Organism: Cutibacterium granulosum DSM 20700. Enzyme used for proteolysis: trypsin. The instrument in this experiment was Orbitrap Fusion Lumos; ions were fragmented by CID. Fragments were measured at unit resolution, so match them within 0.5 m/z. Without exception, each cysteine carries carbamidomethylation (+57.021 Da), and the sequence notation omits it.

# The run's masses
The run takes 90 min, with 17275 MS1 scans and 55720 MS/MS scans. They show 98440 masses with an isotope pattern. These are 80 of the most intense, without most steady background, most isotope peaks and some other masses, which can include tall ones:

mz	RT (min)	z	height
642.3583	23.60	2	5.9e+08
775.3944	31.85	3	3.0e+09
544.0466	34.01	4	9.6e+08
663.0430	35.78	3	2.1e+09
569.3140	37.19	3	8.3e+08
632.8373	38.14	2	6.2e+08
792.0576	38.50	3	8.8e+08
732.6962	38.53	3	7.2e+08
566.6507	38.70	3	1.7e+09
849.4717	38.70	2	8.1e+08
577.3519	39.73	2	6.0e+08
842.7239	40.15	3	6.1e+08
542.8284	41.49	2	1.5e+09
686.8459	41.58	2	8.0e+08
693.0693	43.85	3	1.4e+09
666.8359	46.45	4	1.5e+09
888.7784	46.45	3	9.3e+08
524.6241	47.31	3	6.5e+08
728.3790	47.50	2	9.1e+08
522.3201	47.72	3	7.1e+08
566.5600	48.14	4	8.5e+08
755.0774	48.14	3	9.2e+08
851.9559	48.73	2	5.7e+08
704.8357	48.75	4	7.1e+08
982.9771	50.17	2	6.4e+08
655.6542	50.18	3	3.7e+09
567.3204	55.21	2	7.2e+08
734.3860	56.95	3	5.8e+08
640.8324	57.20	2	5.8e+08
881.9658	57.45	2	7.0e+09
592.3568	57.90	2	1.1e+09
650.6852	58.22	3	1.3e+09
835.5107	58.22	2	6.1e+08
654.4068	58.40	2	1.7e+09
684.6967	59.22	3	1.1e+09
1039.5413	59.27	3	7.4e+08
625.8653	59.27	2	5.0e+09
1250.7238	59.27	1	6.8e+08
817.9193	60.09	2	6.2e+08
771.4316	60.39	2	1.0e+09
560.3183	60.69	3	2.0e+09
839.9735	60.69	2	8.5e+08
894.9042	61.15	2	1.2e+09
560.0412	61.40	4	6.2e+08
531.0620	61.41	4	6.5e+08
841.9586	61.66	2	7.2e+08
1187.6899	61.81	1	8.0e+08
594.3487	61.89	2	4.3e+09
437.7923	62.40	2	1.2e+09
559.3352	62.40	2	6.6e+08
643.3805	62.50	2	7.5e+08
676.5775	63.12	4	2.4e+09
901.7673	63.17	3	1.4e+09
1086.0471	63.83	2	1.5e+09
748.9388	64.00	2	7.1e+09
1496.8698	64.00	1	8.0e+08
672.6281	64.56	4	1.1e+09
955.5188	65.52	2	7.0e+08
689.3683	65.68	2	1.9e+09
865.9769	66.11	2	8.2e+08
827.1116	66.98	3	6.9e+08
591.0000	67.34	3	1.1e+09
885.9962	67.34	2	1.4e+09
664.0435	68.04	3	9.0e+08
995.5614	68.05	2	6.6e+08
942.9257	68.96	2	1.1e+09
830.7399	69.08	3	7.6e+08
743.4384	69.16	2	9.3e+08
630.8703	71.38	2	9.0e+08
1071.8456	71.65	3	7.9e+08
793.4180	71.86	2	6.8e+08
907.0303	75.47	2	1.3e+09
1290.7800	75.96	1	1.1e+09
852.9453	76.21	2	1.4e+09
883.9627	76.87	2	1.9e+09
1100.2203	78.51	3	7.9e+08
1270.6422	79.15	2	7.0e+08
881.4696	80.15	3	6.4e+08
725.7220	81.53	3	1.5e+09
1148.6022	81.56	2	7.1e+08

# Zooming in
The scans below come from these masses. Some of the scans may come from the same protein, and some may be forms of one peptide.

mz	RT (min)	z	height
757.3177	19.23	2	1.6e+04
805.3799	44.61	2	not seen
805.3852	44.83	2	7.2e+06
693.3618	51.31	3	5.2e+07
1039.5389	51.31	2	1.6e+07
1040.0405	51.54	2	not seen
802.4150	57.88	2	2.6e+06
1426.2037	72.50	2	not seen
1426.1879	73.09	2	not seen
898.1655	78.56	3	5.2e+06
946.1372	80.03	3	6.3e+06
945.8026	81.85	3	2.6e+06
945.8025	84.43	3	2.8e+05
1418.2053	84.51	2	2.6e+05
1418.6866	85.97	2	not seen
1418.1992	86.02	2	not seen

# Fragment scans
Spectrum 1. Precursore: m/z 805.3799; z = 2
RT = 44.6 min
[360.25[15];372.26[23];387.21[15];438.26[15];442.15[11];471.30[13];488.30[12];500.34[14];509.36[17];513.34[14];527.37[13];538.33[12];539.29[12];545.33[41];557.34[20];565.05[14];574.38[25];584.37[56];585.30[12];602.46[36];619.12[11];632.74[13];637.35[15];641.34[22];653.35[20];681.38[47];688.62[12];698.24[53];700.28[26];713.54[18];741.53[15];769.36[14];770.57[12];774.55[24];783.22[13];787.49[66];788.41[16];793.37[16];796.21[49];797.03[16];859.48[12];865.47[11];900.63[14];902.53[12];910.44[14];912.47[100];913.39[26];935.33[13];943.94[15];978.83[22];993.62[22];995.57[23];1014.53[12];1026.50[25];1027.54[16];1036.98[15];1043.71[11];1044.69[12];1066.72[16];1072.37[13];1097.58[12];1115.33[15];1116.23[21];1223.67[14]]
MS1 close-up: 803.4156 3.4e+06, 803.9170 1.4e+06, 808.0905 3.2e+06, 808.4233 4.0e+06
ID: LAWAAANPDPTDPDR
Certainty: very likely, 90%
Other contenders: none in contention
Source protein: methylmalonyl-CoA mutase (H641_07687, U1GFN7)
Peak assignments:
m/z 912.47: y8
m/z 584.37: b6
m/z 796.21: prec-H2O²⁺
m/z 681.38: b7-NH3
m/z 913.39: y8 iso1
m/z 700.28: y6
m/z 1026.50: y9
m/z 713.54: y13²⁺
m/z 1027.54: y9 iso1
m/z 387.21: y3
m/z 1223.67: b12
m/z 910.44: b9
m/z 513.34: b5
m/z 1097.58: y10
m/z 442.15: b4

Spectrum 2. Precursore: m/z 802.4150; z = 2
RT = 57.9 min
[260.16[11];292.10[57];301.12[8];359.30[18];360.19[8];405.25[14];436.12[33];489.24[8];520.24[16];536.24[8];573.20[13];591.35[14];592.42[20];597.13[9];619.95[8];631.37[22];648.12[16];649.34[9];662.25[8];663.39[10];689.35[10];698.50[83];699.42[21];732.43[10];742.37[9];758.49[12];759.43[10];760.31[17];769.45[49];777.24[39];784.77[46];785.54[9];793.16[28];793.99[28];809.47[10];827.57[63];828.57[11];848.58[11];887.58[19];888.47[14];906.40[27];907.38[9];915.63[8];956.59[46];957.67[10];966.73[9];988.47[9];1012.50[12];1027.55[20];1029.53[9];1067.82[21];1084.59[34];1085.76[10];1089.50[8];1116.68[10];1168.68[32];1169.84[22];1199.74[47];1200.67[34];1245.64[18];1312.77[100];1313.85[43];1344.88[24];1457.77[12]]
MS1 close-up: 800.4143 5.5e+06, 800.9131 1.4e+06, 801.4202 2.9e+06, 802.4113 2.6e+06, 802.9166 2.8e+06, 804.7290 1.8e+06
ID: YQLDQEEPLEVLK
Certainty: near certain, 99%
Other contenders: none in contention
Source protein: methylmalonyl-CoA mutase (H641_07687, U1GFN7)
Peak assignments:
m/z 1312.77: y11
m/z 698.50: y6
m/z 827.57: y7
m/z 292.10: b2
m/z 1199.74: y10
m/z 956.59: y8
m/z 1313.85: y11 iso1
m/z 1200.67: y10 iso1
m/z 1084.59: y9
m/z 906.40: b7
m/z 631.37: b5-NH3
m/z 699.42: y6 iso1
m/z 1245.64: b10
m/z 359.30: y3
m/z 760.31: b6-NH3
m/z 520.24: b4
m/z 405.25: b3
m/z 1457.77: b12
m/z 260.16: y2
m/z 828.57: y7 iso1
m/z 957.67: y8 iso1
m/z 1085.76: y9 iso1
m/z 1116.68: b9
m/z 907.38: b7 iso1

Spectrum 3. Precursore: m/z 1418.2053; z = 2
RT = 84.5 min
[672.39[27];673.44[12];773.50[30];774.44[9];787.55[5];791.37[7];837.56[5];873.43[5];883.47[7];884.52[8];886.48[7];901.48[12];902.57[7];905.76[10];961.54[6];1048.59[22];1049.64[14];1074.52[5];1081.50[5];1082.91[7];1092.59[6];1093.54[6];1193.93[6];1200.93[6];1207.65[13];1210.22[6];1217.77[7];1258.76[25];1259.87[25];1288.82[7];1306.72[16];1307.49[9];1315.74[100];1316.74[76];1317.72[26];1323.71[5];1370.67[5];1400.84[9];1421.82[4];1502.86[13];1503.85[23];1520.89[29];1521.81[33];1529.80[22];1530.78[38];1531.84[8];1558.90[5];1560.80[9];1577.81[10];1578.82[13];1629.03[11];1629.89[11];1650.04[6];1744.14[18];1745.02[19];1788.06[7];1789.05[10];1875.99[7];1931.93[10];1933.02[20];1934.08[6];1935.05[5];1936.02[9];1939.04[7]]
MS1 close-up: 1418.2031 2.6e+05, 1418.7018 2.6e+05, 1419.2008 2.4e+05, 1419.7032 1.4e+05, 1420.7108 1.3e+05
ID: VVATAYADLGMDVDVGPLFQTPEEAAR
Certainty: near certain, 99%
Other contenders: none in contention
Source protein: methylmalonyl-CoA mutase (H641_07687, U1GFN7)
Peak assignments:
m/z 1315.74: y12
m/z 1316.74: y12 iso1
m/z 1521.81: b15 iso1
m/z 773.50: y7 or b8-H2O
m/z 1520.89: b15
m/z 672.39: y6
m/z 1258.76: y11
m/z 1529.80: y14
m/z 1048.59: y9
m/z 1306.72: b13
m/z 1049.64: y9 iso1
m/z 1502.86: b15-H2O
m/z 1207.65: b12
m/z 901.48: y8
m/z 673.44: y6 iso1
m/z 1629.03: y15
m/z 1629.89: y15 iso1
m/z 1577.81: b16
m/z 1931.93: y18
m/z 1789.05: b18 iso1
m/z 884.52: y8-NH3
m/z 1788.06: b18
m/z 1288.82: b13-H2O
m/z 791.37: b8
m/z 902.57: y8 iso1
m/z 883.47: y8-H2O
m/z 886.48: b9-H2O
m/z 1092.59: b11
m/z 961.54: b10
m/z 1074.52: b11-H2O
m/z 1935.05: b19
m/z 1421.82: b14

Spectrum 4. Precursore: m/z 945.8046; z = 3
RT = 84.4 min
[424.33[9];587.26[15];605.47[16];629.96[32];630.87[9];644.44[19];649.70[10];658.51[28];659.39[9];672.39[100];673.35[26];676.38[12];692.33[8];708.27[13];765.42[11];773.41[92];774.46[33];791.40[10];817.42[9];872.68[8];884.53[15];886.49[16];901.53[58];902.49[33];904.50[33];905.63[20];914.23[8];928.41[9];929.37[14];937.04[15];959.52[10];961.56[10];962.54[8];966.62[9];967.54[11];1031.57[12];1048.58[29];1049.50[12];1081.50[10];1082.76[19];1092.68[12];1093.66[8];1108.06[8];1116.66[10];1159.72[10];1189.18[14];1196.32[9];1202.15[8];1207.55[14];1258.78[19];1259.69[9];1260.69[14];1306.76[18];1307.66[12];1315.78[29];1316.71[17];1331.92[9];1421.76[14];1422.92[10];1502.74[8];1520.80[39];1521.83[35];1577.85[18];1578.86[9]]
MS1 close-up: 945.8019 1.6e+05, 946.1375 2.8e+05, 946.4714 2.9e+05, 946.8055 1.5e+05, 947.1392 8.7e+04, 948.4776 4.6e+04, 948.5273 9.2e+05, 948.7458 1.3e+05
The same neutral mass as scan 3, at another charge and at about the same time. Shared peaks include that scan's b14, b15, b16, y6, y8, y9, y11 and y12.
ID: VVATAYADLGMDVDVGPLFQTPEEAAR
Certainty: near certain, 99%
Other contenders: none in contention
Source protein: methylmalonyl-CoA mutase (H641_07687, U1GFN7)
Peak assignments:
m/z 672.39: y6
m/z 773.41: y7
m/z 901.53: y8
m/z 1520.80: b15
m/z 1521.83: b15 iso1
m/z 902.49: y8 iso1
m/z 774.46: y7 iso1
m/z 904.50: b9
m/z 629.96: y11²⁺
m/z 1048.58: y9
m/z 1315.78: y12
m/z 658.51: y12²⁺ or b7-H2O
m/z 673.35: y6 iso1
m/z 905.63: b9 iso1
m/z 1258.78: y11
m/z 1082.76: b21²⁺
m/z 1306.76: b13
m/z 1577.85: b16
m/z 1316.71: y12 iso1
m/z 605.47: b6
m/z 884.53: y8-NH3
m/z 1207.55: b12
m/z 1421.76: b14
m/z 708.27: y13²⁺
m/z 1307.66: b13 iso1
m/z 1092.68: b11
m/z 1049.50: y9 iso1
m/z 676.38: b7
m/z 1031.57: y9-NH3
m/z 765.42: y14²⁺
m/z 1422.92: b14 iso1
m/z 961.56: b10
m/z 791.40: b8
m/z 1259.69: y11 iso1
m/z 424.33: b5-H2O
m/z 1578.86: b16 iso1
m/z 966.62: y18²⁺
m/z 872.68: y16²⁺
m/z 1093.66: b11 iso1

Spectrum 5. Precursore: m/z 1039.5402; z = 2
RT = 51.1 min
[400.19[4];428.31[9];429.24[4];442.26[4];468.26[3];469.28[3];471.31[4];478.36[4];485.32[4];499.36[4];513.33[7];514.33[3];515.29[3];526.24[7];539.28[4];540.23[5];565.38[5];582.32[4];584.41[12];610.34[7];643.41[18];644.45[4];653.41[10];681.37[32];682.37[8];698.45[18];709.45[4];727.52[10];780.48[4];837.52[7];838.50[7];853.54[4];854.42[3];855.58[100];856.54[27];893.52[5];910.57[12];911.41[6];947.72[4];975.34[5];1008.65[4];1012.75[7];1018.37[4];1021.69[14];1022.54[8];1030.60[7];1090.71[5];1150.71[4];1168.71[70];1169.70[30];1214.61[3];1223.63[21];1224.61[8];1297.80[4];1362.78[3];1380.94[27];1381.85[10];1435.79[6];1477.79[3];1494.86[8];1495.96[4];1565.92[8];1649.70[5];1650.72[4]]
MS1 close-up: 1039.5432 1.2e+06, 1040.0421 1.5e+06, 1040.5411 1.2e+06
Compared with scan 1, this peptide measures about 468.32 Da heavier. Recurring here: scan 1's b4, b5, b6, b9 and b12. Moved by the same mass: that scan's y3 to 855.58 (y7 here), y6 to 1168.71 (y10 here), y8 to 1380.94 (y12 here), y9 to 1494.86 (y13 here), y10 to 1565.92 (y14 here).
ID: LAWAAANPDPTDPDRNLLK
Certainty: near certain, 99%
Other contenders: none in contention
Source protein: methylmalonyl-CoA mutase (H641_07687, U1GFN7)
Peak assignments:
m/z 855.58: y7
m/z 1168.71: y10
m/z 681.37: b7-NH3
m/z 1169.70: y10 iso1
m/z 856.54: y7 iso1
m/z 1380.94: y12
m/z 1223.63: b12
m/z 698.45: b7
m/z 643.41: y5
m/z 910.57: b9
m/z 584.41: b6
m/z 1381.85: y12 iso1
m/z 682.37: b7-NH3 iso1
m/z 1494.86: y13
m/z 1224.61: b12 iso1
m/z 1565.92: y14
m/z 837.52: y7-H2O
m/z 513.33: b5
m/z 1030.60: prec-H2O²⁺
m/z 911.41: b9 iso1
m/z 1435.79: b14
m/z 893.52: b9-NH3
m/z 1090.71: b11-H2O
m/z 442.26: b4
m/z 644.45: y5 iso1
m/z 947.72: y17²⁺
m/z 1150.71: y10-H2O
m/z 485.32: a5
m/z 1495.96: y13 iso1
m/z 1477.79: y13-NH3
m/z 1362.78: y12-H2O

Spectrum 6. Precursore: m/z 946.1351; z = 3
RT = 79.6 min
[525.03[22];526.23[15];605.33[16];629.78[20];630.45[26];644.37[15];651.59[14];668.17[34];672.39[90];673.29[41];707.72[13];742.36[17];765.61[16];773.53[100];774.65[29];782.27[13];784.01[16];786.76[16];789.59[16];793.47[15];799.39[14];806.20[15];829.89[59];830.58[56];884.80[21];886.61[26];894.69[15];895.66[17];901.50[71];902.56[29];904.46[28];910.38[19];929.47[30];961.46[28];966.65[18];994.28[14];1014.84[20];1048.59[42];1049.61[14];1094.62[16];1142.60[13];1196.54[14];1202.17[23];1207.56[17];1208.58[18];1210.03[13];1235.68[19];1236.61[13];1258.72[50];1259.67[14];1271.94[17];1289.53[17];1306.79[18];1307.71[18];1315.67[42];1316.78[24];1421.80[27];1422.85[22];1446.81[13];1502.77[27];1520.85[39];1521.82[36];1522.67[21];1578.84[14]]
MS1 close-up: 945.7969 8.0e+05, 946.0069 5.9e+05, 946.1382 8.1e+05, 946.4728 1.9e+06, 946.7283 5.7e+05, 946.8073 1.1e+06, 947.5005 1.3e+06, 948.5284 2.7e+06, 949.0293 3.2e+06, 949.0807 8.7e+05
ID: VVATAYADLGMDVDVGPLFQTPEEAAR via the M+1 peak
Certainty: toss-up, 40%
Other contenders: something else - toss-up, 60%
Source protein: methylmalonyl-CoA mutase (H641_07687, U1GFN7), if the peptide is right
Peak assignments:
m/z 773.53: y7
m/z 672.39: y6
m/z 901.50: y8
m/z 1258.72: y11
m/z 1048.59: y9
m/z 1315.67: y12
m/z 673.29: y6 iso1
m/z 1520.85: b15
m/z 1521.82: b15 iso1
m/z 902.56: y8 iso1
m/z 774.65: y7 iso1
m/z 961.46: b10
m/z 904.46: b9
m/z 1502.77: b15-H2O
m/z 1421.80: b14
m/z 886.61: b9-H2O
m/z 1316.78: y12 iso1
m/z 525.03: y9²⁺
m/z 1422.85: b14 iso1
m/z 966.65: y18²⁺
m/z 1306.79: b13
m/z 1307.71: b13 iso1
m/z 1207.56: b12
m/z 789.59: b16²⁺
m/z 765.61: y14²⁺
m/z 605.33: b6
m/z 894.69: b18²⁺
m/z 1259.67: y11 iso1
m/z 1049.61: y9 iso1

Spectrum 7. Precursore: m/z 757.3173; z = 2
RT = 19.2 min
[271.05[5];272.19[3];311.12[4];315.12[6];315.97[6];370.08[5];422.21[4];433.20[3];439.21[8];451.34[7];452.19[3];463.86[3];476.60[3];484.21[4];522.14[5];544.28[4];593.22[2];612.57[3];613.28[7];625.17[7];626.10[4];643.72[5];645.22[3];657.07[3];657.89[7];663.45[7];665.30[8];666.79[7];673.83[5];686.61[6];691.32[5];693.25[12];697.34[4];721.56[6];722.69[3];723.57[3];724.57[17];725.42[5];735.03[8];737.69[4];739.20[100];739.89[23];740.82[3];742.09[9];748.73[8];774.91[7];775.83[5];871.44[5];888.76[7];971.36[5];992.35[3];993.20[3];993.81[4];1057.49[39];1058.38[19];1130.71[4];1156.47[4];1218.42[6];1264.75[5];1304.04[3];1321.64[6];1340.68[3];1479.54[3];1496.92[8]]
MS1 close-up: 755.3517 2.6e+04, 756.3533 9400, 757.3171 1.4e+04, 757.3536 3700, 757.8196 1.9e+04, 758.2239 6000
ID: AQASVGEM[Oxidation]SDAM[Oxidation]ER
Certainty: near certain, 99%
Other contenders: none in contention
Source protein: methylmalonyl-CoA mutase (H641_07687, U1GFN7)
Peak assignments:
m/z 1057.49: y9
m/z 1058.38: y9 iso1
m/z 724.57: y6
m/z 439.21: b5-H2O
m/z 657.89: y12²⁺
m/z 451.34: y3
m/z 1321.64: b13-H2O
m/z 871.44: y7
m/z 522.14: y4
m/z 725.42: y6 iso1
m/z 1156.47: y10
m/z 433.20: y3-H2O

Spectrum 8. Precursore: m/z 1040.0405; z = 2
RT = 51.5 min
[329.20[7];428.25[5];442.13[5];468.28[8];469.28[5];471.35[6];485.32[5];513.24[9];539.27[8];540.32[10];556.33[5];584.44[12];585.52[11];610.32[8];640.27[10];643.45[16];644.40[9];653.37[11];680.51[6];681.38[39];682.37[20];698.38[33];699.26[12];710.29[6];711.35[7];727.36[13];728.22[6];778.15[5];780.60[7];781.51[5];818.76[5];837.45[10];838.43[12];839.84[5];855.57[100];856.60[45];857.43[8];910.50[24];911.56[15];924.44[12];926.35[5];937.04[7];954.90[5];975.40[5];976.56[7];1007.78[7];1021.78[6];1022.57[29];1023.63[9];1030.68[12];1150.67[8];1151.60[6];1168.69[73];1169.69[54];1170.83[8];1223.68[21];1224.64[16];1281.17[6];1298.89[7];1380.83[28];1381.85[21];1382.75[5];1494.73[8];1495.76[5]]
ID: LAWAAANPDPTDPDRNLLK via the M+1 peak
Certainty: very likely, 90%
Other contenders: none in contention
Source protein: methylmalonyl-CoA mutase (H641_07687, U1GFN7)
Peak assignments:
m/z 855.57: y7
m/z 1168.69: y10
m/z 1169.69: y10 iso1
m/z 856.60: y7 iso1
m/z 681.38: b7-NH3
m/z 698.38: b7
m/z 1380.83: y12
m/z 910.50: b9
m/z 1223.68: b12
m/z 1381.85: y12 iso1
m/z 682.37: b7-NH3 iso1
m/z 643.45: y5
m/z 1224.64: b12 iso1
m/z 911.56: b9 iso1
m/z 1030.68: prec-H2O²⁺
m/z 584.44: b6
m/z 699.26: b7 iso1
m/z 837.45: y7-H2O
m/z 513.24: b5
m/z 644.40: y5 iso1
m/z 1494.73: y13
m/z 1150.67: y10-H2O
m/z 680.51: b7-H2O
m/z 485.32: a5
m/z 1495.76: y13 iso1
m/z 556.33: a6

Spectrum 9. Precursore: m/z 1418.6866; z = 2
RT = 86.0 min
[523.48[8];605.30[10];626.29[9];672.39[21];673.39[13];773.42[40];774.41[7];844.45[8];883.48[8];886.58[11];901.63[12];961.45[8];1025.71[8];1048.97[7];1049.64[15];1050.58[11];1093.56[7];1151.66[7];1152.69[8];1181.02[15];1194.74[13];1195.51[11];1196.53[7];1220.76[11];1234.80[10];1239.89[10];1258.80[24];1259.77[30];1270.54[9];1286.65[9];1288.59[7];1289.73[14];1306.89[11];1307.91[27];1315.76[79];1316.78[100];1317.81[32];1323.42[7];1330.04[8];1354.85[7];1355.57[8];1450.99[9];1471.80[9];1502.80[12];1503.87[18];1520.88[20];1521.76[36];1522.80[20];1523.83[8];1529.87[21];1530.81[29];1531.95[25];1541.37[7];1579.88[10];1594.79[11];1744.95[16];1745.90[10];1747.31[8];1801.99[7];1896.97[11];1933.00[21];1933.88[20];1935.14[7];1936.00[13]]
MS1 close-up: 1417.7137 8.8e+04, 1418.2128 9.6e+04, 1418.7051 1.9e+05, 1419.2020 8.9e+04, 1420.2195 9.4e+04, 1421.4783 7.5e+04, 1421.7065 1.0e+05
Relative to scan 3, this peptide measures about 0.96 Da heavier. Recurring here: scan 3's b15, b19 and y6.
ID: VVATAYADLGMDVDVGPLFQ[Deamidated]TPEEAAR
Certainty: toss-up, 50%
Other contenders: something else - toss-up, 50%
Source protein: methylmalonyl-CoA mutase (H641_07687, U1GFN7), if the peptide is right
Peak assignments:
m/z 1316.78: y12
m/z 773.42: y7
m/z 1317.81: y12 iso1
m/z 1259.77: y11
m/z 1530.81: y14
m/z 1531.95: y14 iso1
m/z 1933.00: y18
m/z 672.39: y6
m/z 1520.88: b15
m/z 1933.88: y18 iso1
m/z 1744.95: y16
m/z 1049.64: y9
m/z 1502.80: b15-H2O
m/z 1050.58: y9 iso1
m/z 886.58: b9-H2O
m/z 1745.90: y16 iso1
m/z 605.30: b6
m/z 774.41: y7 iso1
m/z 1288.59: b13-H2O
m/z 1935.14: b19

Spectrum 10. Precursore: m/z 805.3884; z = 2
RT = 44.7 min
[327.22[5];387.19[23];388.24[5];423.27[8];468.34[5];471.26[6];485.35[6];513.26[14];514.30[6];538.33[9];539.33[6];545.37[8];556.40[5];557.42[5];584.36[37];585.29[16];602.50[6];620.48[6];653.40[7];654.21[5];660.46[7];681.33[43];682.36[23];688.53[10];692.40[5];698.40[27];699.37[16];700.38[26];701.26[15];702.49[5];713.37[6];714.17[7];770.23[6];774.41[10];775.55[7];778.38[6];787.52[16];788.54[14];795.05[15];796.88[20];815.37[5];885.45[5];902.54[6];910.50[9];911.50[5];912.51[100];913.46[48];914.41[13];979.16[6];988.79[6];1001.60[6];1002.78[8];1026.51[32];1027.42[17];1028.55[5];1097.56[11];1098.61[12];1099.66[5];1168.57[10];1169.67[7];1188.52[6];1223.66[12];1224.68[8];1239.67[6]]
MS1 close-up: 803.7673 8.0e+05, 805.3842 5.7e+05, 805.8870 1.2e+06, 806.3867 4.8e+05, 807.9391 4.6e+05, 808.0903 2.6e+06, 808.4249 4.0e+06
Same precursor as scan 1 and at about the same time. The peaks in common include scan 1's b9, b12, y3, y6, y8, y9, y10 and y13²⁺.
ID: LAWAAANPDPTDPDR
Certainty: near certain, 99%
Other contenders: none in contention
Source protein: methylmalonyl-CoA mutase (H641_07687, U1GFN7)
Peak assignments:
m/z 912.51: y8
m/z 913.46: y8 iso1
m/z 681.33: b7-NH3
m/z 584.36: b6
m/z 1026.51: y9
m/z 698.40: b7
m/z 700.38: y6
m/z 387.19: y3
m/z 1027.42: y9 iso1
m/z 699.37: b7 iso1
m/z 701.26: y6 iso1
m/z 513.26: b5
m/z 1223.66: b12
m/z 1097.56: y10
m/z 1168.57: y11
m/z 910.50: b9
m/z 1224.68: b12 iso1
m/z 1169.67: y11 iso1
m/z 778.38: b8-NH3
m/z 485.35: a5
m/z 514.30: b5 iso1
m/z 620.48: y12²⁺
m/z 713.37: y13²⁺
m/z 1239.67: y12
m/z 815.37: y7
m/z 556.40: a6
m/z 911.50: b9 iso1
m/z 388.24: y3 iso1

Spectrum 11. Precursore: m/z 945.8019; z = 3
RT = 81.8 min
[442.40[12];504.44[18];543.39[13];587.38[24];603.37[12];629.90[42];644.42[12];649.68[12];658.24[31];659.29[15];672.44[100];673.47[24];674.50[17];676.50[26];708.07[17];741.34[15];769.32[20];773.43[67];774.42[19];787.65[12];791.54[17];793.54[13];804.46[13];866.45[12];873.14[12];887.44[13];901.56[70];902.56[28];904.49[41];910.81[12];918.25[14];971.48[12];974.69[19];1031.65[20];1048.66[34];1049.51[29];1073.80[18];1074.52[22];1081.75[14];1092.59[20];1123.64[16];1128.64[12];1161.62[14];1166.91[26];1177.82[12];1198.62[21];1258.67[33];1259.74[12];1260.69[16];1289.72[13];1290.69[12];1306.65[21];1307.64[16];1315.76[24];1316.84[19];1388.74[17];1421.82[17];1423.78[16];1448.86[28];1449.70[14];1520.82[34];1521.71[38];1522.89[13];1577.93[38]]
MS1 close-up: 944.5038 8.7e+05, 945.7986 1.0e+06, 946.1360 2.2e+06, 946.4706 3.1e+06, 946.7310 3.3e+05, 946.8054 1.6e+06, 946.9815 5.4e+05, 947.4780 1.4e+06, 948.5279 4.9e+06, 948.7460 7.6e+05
The same precursor as scan 4, but 3 min earlier. Recurring here: scan 4's y6, y7, y8, y9, y11, y11²⁺, y12 and y13²⁺.
ID: VVATAYADLGMDVDVGPLFQTPEEAAR
Certainty: near certain, 99%
Other contenders: none in contention
Source protein: methylmalonyl-CoA mutase (H641_07687, U1GFN7)
Peak assignments:
m/z 672.44: y6
m/z 901.56: y8
m/z 773.43: y7
m/z 629.90: y11²⁺
m/z 904.49: b9
m/z 1577.93: b16
m/z 1521.71: b15 iso1
m/z 1520.82: b15
m/z 1048.66: y9
m/z 1258.67: y11
m/z 902.56: y8 iso1
m/z 676.50: b7
m/z 587.38: b6-H2O
m/z 673.47: y6 iso1
m/z 1315.76: y12
m/z 1306.65: b13
m/z 1092.59: b11
m/z 1316.84: y12 iso1
m/z 774.42: y7 iso1
m/z 1073.80: b21-H2O²⁺
m/z 791.54: b8
m/z 708.07: y13²⁺
m/z 1421.82: b14
m/z 1307.64: b13 iso1
m/z 1161.62: y10
m/z 442.40: b5
m/z 1259.74: y11 iso1

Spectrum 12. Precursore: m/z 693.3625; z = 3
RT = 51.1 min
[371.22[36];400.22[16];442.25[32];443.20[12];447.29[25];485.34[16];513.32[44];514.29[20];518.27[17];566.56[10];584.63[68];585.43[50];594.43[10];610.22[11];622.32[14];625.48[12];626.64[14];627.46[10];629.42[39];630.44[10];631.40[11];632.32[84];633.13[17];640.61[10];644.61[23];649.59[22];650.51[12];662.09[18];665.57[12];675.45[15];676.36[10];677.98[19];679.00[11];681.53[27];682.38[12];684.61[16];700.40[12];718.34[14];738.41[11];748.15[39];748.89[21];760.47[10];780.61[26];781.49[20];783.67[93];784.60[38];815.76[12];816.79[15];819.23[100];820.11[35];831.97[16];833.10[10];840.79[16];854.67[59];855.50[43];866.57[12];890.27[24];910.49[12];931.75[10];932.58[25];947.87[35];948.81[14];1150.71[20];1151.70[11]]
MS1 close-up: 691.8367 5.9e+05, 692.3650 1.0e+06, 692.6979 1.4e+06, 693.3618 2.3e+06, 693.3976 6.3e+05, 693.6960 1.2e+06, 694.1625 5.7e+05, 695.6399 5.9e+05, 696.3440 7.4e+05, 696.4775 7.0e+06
The same neutral mass as scan 5, at another charge and at about the same time. Shared peaks include that scan's b4, b5, b9, y7 and y17²⁺.
ID: LAWAAANPDPTDPDRNLLK
Certainty: very likely, 90%
Other contenders: none in contention
Source protein: methylmalonyl-CoA mutase (H641_07687, U1GFN7)
Peak assignments:
m/z 819.23: y15²⁺
m/z 783.67: y14²⁺
m/z 632.32: y17³⁺
m/z 584.63: y10²⁺
m/z 854.67: y16²⁺
m/z 513.32: b5
m/z 855.50: y7
m/z 748.15: y13²⁺
m/z 371.22: b3
m/z 947.87: y17²⁺
m/z 442.25: b4
m/z 514.29: b5 iso1
m/z 485.34: a5
m/z 718.34: b14²⁺
m/z 910.49: b9
m/z 443.20: b4 iso1

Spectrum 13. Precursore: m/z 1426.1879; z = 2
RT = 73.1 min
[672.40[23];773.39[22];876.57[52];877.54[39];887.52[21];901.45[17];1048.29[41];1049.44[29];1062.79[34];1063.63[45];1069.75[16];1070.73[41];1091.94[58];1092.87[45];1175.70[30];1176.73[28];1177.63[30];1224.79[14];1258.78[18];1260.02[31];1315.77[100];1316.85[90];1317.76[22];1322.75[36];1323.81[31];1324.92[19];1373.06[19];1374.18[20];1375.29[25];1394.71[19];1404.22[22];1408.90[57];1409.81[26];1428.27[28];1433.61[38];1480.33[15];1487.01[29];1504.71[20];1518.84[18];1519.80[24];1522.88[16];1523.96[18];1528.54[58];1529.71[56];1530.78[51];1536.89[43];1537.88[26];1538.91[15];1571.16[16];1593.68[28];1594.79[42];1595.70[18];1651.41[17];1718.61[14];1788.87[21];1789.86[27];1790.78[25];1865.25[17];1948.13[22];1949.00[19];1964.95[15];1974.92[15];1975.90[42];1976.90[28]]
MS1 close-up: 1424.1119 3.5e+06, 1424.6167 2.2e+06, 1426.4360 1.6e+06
Compared with scan 3, the neutral mass is about 15.97 Da heavier. Recurring here: scan 3's y6, y8, y11 and y12. Moved by the same mass: that scan's b13 to 1322.75, b15 to 1536.89, b16 to 1593.68, y18 to 1948.13.
ID: VVATAYADLGM[Oxidation]DVDVGPLFQTPEEAAR
Certainty: very likely, 90%
Other contenders: none in contention
Source protein: methylmalonyl-CoA mutase (H641_07687, U1GFN7)
Peak assignments:
m/z 1315.77: y12
m/z 1316.85: y12 iso1
m/z 876.57: a9
m/z 1536.89: b15
m/z 1322.75: b13
m/z 1323.81: b13 iso1
m/z 1593.68: b16
m/z 1537.88: b15 iso1
m/z 672.40: y6
m/z 1948.13: y18
m/z 773.39: y7 or b8-H2O
m/z 1949.00: y18 iso1
m/z 1518.84: b15-H2O
m/z 1258.78: y11
m/z 901.45: y8

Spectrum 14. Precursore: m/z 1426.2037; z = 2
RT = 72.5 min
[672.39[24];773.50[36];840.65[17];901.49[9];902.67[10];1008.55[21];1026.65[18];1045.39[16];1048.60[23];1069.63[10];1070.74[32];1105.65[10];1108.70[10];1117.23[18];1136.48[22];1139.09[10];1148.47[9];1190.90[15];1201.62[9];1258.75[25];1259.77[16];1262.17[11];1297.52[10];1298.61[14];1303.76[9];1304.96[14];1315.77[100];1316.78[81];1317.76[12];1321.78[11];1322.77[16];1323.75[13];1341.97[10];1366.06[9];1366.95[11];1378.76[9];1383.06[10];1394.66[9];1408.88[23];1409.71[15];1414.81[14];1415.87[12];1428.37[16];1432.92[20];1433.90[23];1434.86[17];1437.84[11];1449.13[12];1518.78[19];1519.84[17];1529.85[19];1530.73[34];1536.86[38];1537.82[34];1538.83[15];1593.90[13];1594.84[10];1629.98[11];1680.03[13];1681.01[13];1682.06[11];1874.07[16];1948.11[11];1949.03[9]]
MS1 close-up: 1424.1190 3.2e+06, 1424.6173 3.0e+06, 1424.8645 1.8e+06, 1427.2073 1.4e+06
Same precursor as scan 13. Recurring here: that scan's b13, b15, b16, y6, y8, y11, y12 and y18.
ID: VVATAYADLGM[Oxidation]DVDVGPLFQTPEEAAR
Certainty: very likely, 90%
Other contenders: none in contention
Source protein: methylmalonyl-CoA mutase (H641_07687, U1GFN7)
Peak assignments:
m/z 1315.77: y12
m/z 1316.78: y12 iso1
m/z 1536.86: b15
m/z 773.50: y7
m/z 1537.82: b15 iso1
m/z 1258.75: y11
m/z 672.39: y6
m/z 1048.60: y9
m/z 1529.85: y14
m/z 1518.78: b15-H2O
m/z 1519.84: b15-H2O iso1
m/z 1322.77: b13
m/z 1259.77: y11 iso1
m/z 1414.81: y13
m/z 1593.90: b16
m/z 1323.75: b13 iso1
m/z 1415.87: y13 iso1
m/z 1948.11: y18
m/z 1437.84: b14
m/z 1594.84: b16 iso1
m/z 1108.70: b11
m/z 901.49: y8
m/z 1949.03: y18 iso1

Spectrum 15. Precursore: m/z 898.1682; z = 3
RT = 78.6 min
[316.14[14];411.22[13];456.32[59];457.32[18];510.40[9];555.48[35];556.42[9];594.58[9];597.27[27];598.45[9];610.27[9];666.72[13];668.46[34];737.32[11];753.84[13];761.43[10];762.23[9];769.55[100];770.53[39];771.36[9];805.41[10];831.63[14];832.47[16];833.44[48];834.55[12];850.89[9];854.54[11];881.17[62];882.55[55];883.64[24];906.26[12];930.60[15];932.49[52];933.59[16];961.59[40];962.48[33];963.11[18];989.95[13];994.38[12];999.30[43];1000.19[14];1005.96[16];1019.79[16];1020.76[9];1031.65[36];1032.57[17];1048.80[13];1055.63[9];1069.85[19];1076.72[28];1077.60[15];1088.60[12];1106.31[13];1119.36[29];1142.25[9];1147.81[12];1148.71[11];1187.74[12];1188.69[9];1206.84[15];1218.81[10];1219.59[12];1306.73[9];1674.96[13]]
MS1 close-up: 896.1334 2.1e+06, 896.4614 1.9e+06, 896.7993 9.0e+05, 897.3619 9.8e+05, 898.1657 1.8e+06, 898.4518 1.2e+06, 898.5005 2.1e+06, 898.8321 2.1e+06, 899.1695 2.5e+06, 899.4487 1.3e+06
ID: [Gln->pyro-Glu]-QAVEADVHVVGVSSLAAGHLTLVPALR
Certainty: near certain, 99%
Other contenders: none in contention
Source protein: methylmalonyl-CoA mutase (H641_07687, U1GFN7)
Peak assignments:
m/z 769.55: y7
m/z 881.17: y18²⁺
m/z 456.32: y4
m/z 882.55: y8
m/z 932.49: b9
m/z 833.44: b8
m/z 999.30: y20²⁺
m/z 770.53: y7 iso1
m/z 1031.65: b10
m/z 555.48: y5
m/z 668.46: y6
m/z 1119.36: b23²⁺
m/z 1076.72: y10
m/z 597.27: b6
m/z 883.64: y8 iso1
m/z 1069.85: b22²⁺
m/z 457.32: y4 iso1
m/z 1032.57: b10 iso1
m/z 1019.79: y9
m/z 933.59: b9 iso1
m/z 930.60: y19²⁺
m/z 1077.60: y10 iso1
m/z 831.63: y17²⁺
m/z 411.22: b4
m/z 753.84: y15²⁺
m/z 666.72: y13²⁺ or y20³⁺
m/z 1048.80: y21²⁺
m/z 1106.31: y22²⁺
m/z 1187.74: b12
m/z 906.26: b19²⁺
m/z 1147.81: y11
m/z 1088.60: b11
m/z 834.55: b8 iso1
m/z 805.41: a8
m/z 1218.81: y12
m/z 598.45: b6 iso1
m/z 1188.69: b12 iso1
m/z 556.42: y5 iso1
m/z 594.58: b12²⁺
m/z 1020.76: y9 iso1
m/z 510.40: y9²⁺

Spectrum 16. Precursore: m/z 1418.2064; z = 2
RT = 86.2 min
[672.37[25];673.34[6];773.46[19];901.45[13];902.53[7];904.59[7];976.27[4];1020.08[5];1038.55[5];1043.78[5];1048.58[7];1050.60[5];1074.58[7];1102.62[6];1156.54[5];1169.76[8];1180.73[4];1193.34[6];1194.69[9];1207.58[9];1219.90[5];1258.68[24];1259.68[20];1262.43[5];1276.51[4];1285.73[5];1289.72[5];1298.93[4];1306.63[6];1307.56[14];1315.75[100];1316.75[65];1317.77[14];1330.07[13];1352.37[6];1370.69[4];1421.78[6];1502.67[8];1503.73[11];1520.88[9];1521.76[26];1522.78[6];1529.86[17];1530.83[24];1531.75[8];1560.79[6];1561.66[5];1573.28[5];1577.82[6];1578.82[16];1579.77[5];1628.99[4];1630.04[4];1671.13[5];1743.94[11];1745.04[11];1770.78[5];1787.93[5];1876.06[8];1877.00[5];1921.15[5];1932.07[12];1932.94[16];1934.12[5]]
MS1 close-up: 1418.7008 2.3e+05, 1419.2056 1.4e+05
Same precursor as scan 3, but 2 min later. Recurring here: that scan's y6, y8, y9, y11, y12, y14, y15 and y18.
ID: VVATAYADLGMDVDVGPLFQTPEEAAR
Certainty: very likely, 90%
Other contenders: none in contention
Source protein: methylmalonyl-CoA mutase (H641_07687, U1GFN7)
Peak assignments:
m/z 1315.75: y12
m/z 1316.75: y12 iso1
m/z 672.37: y6
m/z 1258.68: y11
m/z 1259.68: y11 iso1
m/z 773.46: y7 or b8-H2O
m/z 1529.86: y14
m/z 1932.94: y18 iso1
m/z 901.45: y8
m/z 1932.07: y18
m/z 1503.73: b15-NH3
m/z 1745.04: y16 iso1
m/z 1743.94: y16
m/z 1520.88: b15
m/z 1207.58: b12
m/z 1502.67: b15-H2O
m/z 902.53: y8 iso1
m/z 904.59: b9
m/z 1048.58: y9
m/z 1074.58: b11-H2O
m/z 1421.78: b14
m/z 1560.79: b16-NH3
m/z 1306.63: b13
m/z 1577.82: b16
m/z 673.34: y6 iso1
m/z 1289.72: b13-NH3
m/z 1561.66: b16-NH3 iso1
m/z 1787.93: b18
m/z 1628.99: y15
m/z 1630.04: y15 iso1

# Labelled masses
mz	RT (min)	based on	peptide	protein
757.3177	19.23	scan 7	AQASVGEM[Oxidation]SDAM[Oxidation]ER	methylmalonyl-CoA mutase (U1GFN7)
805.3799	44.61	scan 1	LAWAAANPDPTDPDR	methylmalonyl-CoA mutase (U1GFN7)
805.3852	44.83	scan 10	LAWAAANPDPTDPDR	methylmalonyl-CoA mutase (U1GFN7)
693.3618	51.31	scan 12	LAWAAANPDPTDPDRNLLK	methylmalonyl-CoA mutase (U1GFN7)
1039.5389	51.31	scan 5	LAWAAANPDPTDPDRNLLK	methylmalonyl-CoA mutase (U1GFN7)
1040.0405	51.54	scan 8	LAWAAANPDPTDPDRNLLK via the M+1 peak	methylmalonyl-CoA mutase (U1GFN7)
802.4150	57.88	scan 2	YQLDQEEPLEVLK	methylmalonyl-CoA mutase (U1GFN7)
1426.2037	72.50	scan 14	VVATAYADLGM[Oxidation]DVDVGPLFQTPEEAAR	methylmalonyl-CoA mutase (U1GFN7)
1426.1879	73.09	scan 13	VVATAYADLGM[Oxidation]DVDVGPLFQTPEEAAR	methylmalonyl-CoA mutase (U1GFN7)
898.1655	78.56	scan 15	[Gln->pyro-Glu]-QAVEADVHVVGVSSLAAGHLTLVPALR	methylmalonyl-CoA mutase (U1GFN7)
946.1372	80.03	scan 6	VVATAYADLGMDVDVGPLFQTPEEAAR via the M+1 peak (only a guess)	methylmalonyl-CoA mutase (U1GFN7), if the peptide is right
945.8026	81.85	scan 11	VVATAYADLGMDVDVGPLFQTPEEAAR	methylmalonyl-CoA mutase (U1GFN7)
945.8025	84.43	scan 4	VVATAYADLGMDVDVGPLFQTPEEAAR	methylmalonyl-CoA mutase (U1GFN7)
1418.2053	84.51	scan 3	VVATAYADLGMDVDVGPLFQTPEEAAR	methylmalonyl-CoA mutase (U1GFN7)
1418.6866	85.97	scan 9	VVATAYADLGMDVDVGPLFQ[Deamidated]TPEEAAR (uncertain)	methylmalonyl-CoA mutase (U1GFN7), if the peptide is right
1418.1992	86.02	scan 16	VVATAYADLGMDVDVGPLFQTPEEAAR	methylmalonyl-CoA mutase (U1GFN7)

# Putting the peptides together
- Scans 1, 2, 3, 4, 5, 7, 8, 10, 11, 12, 13, 14, 15 and 16: 6 peptides of methylmalonyl-CoA mutase (H641_07687, U1GFN7). These scans cover residues 470-482, 515-533, 541-554 and 616-669 of its 729 residues. Scans 6 and 9 may belong here too.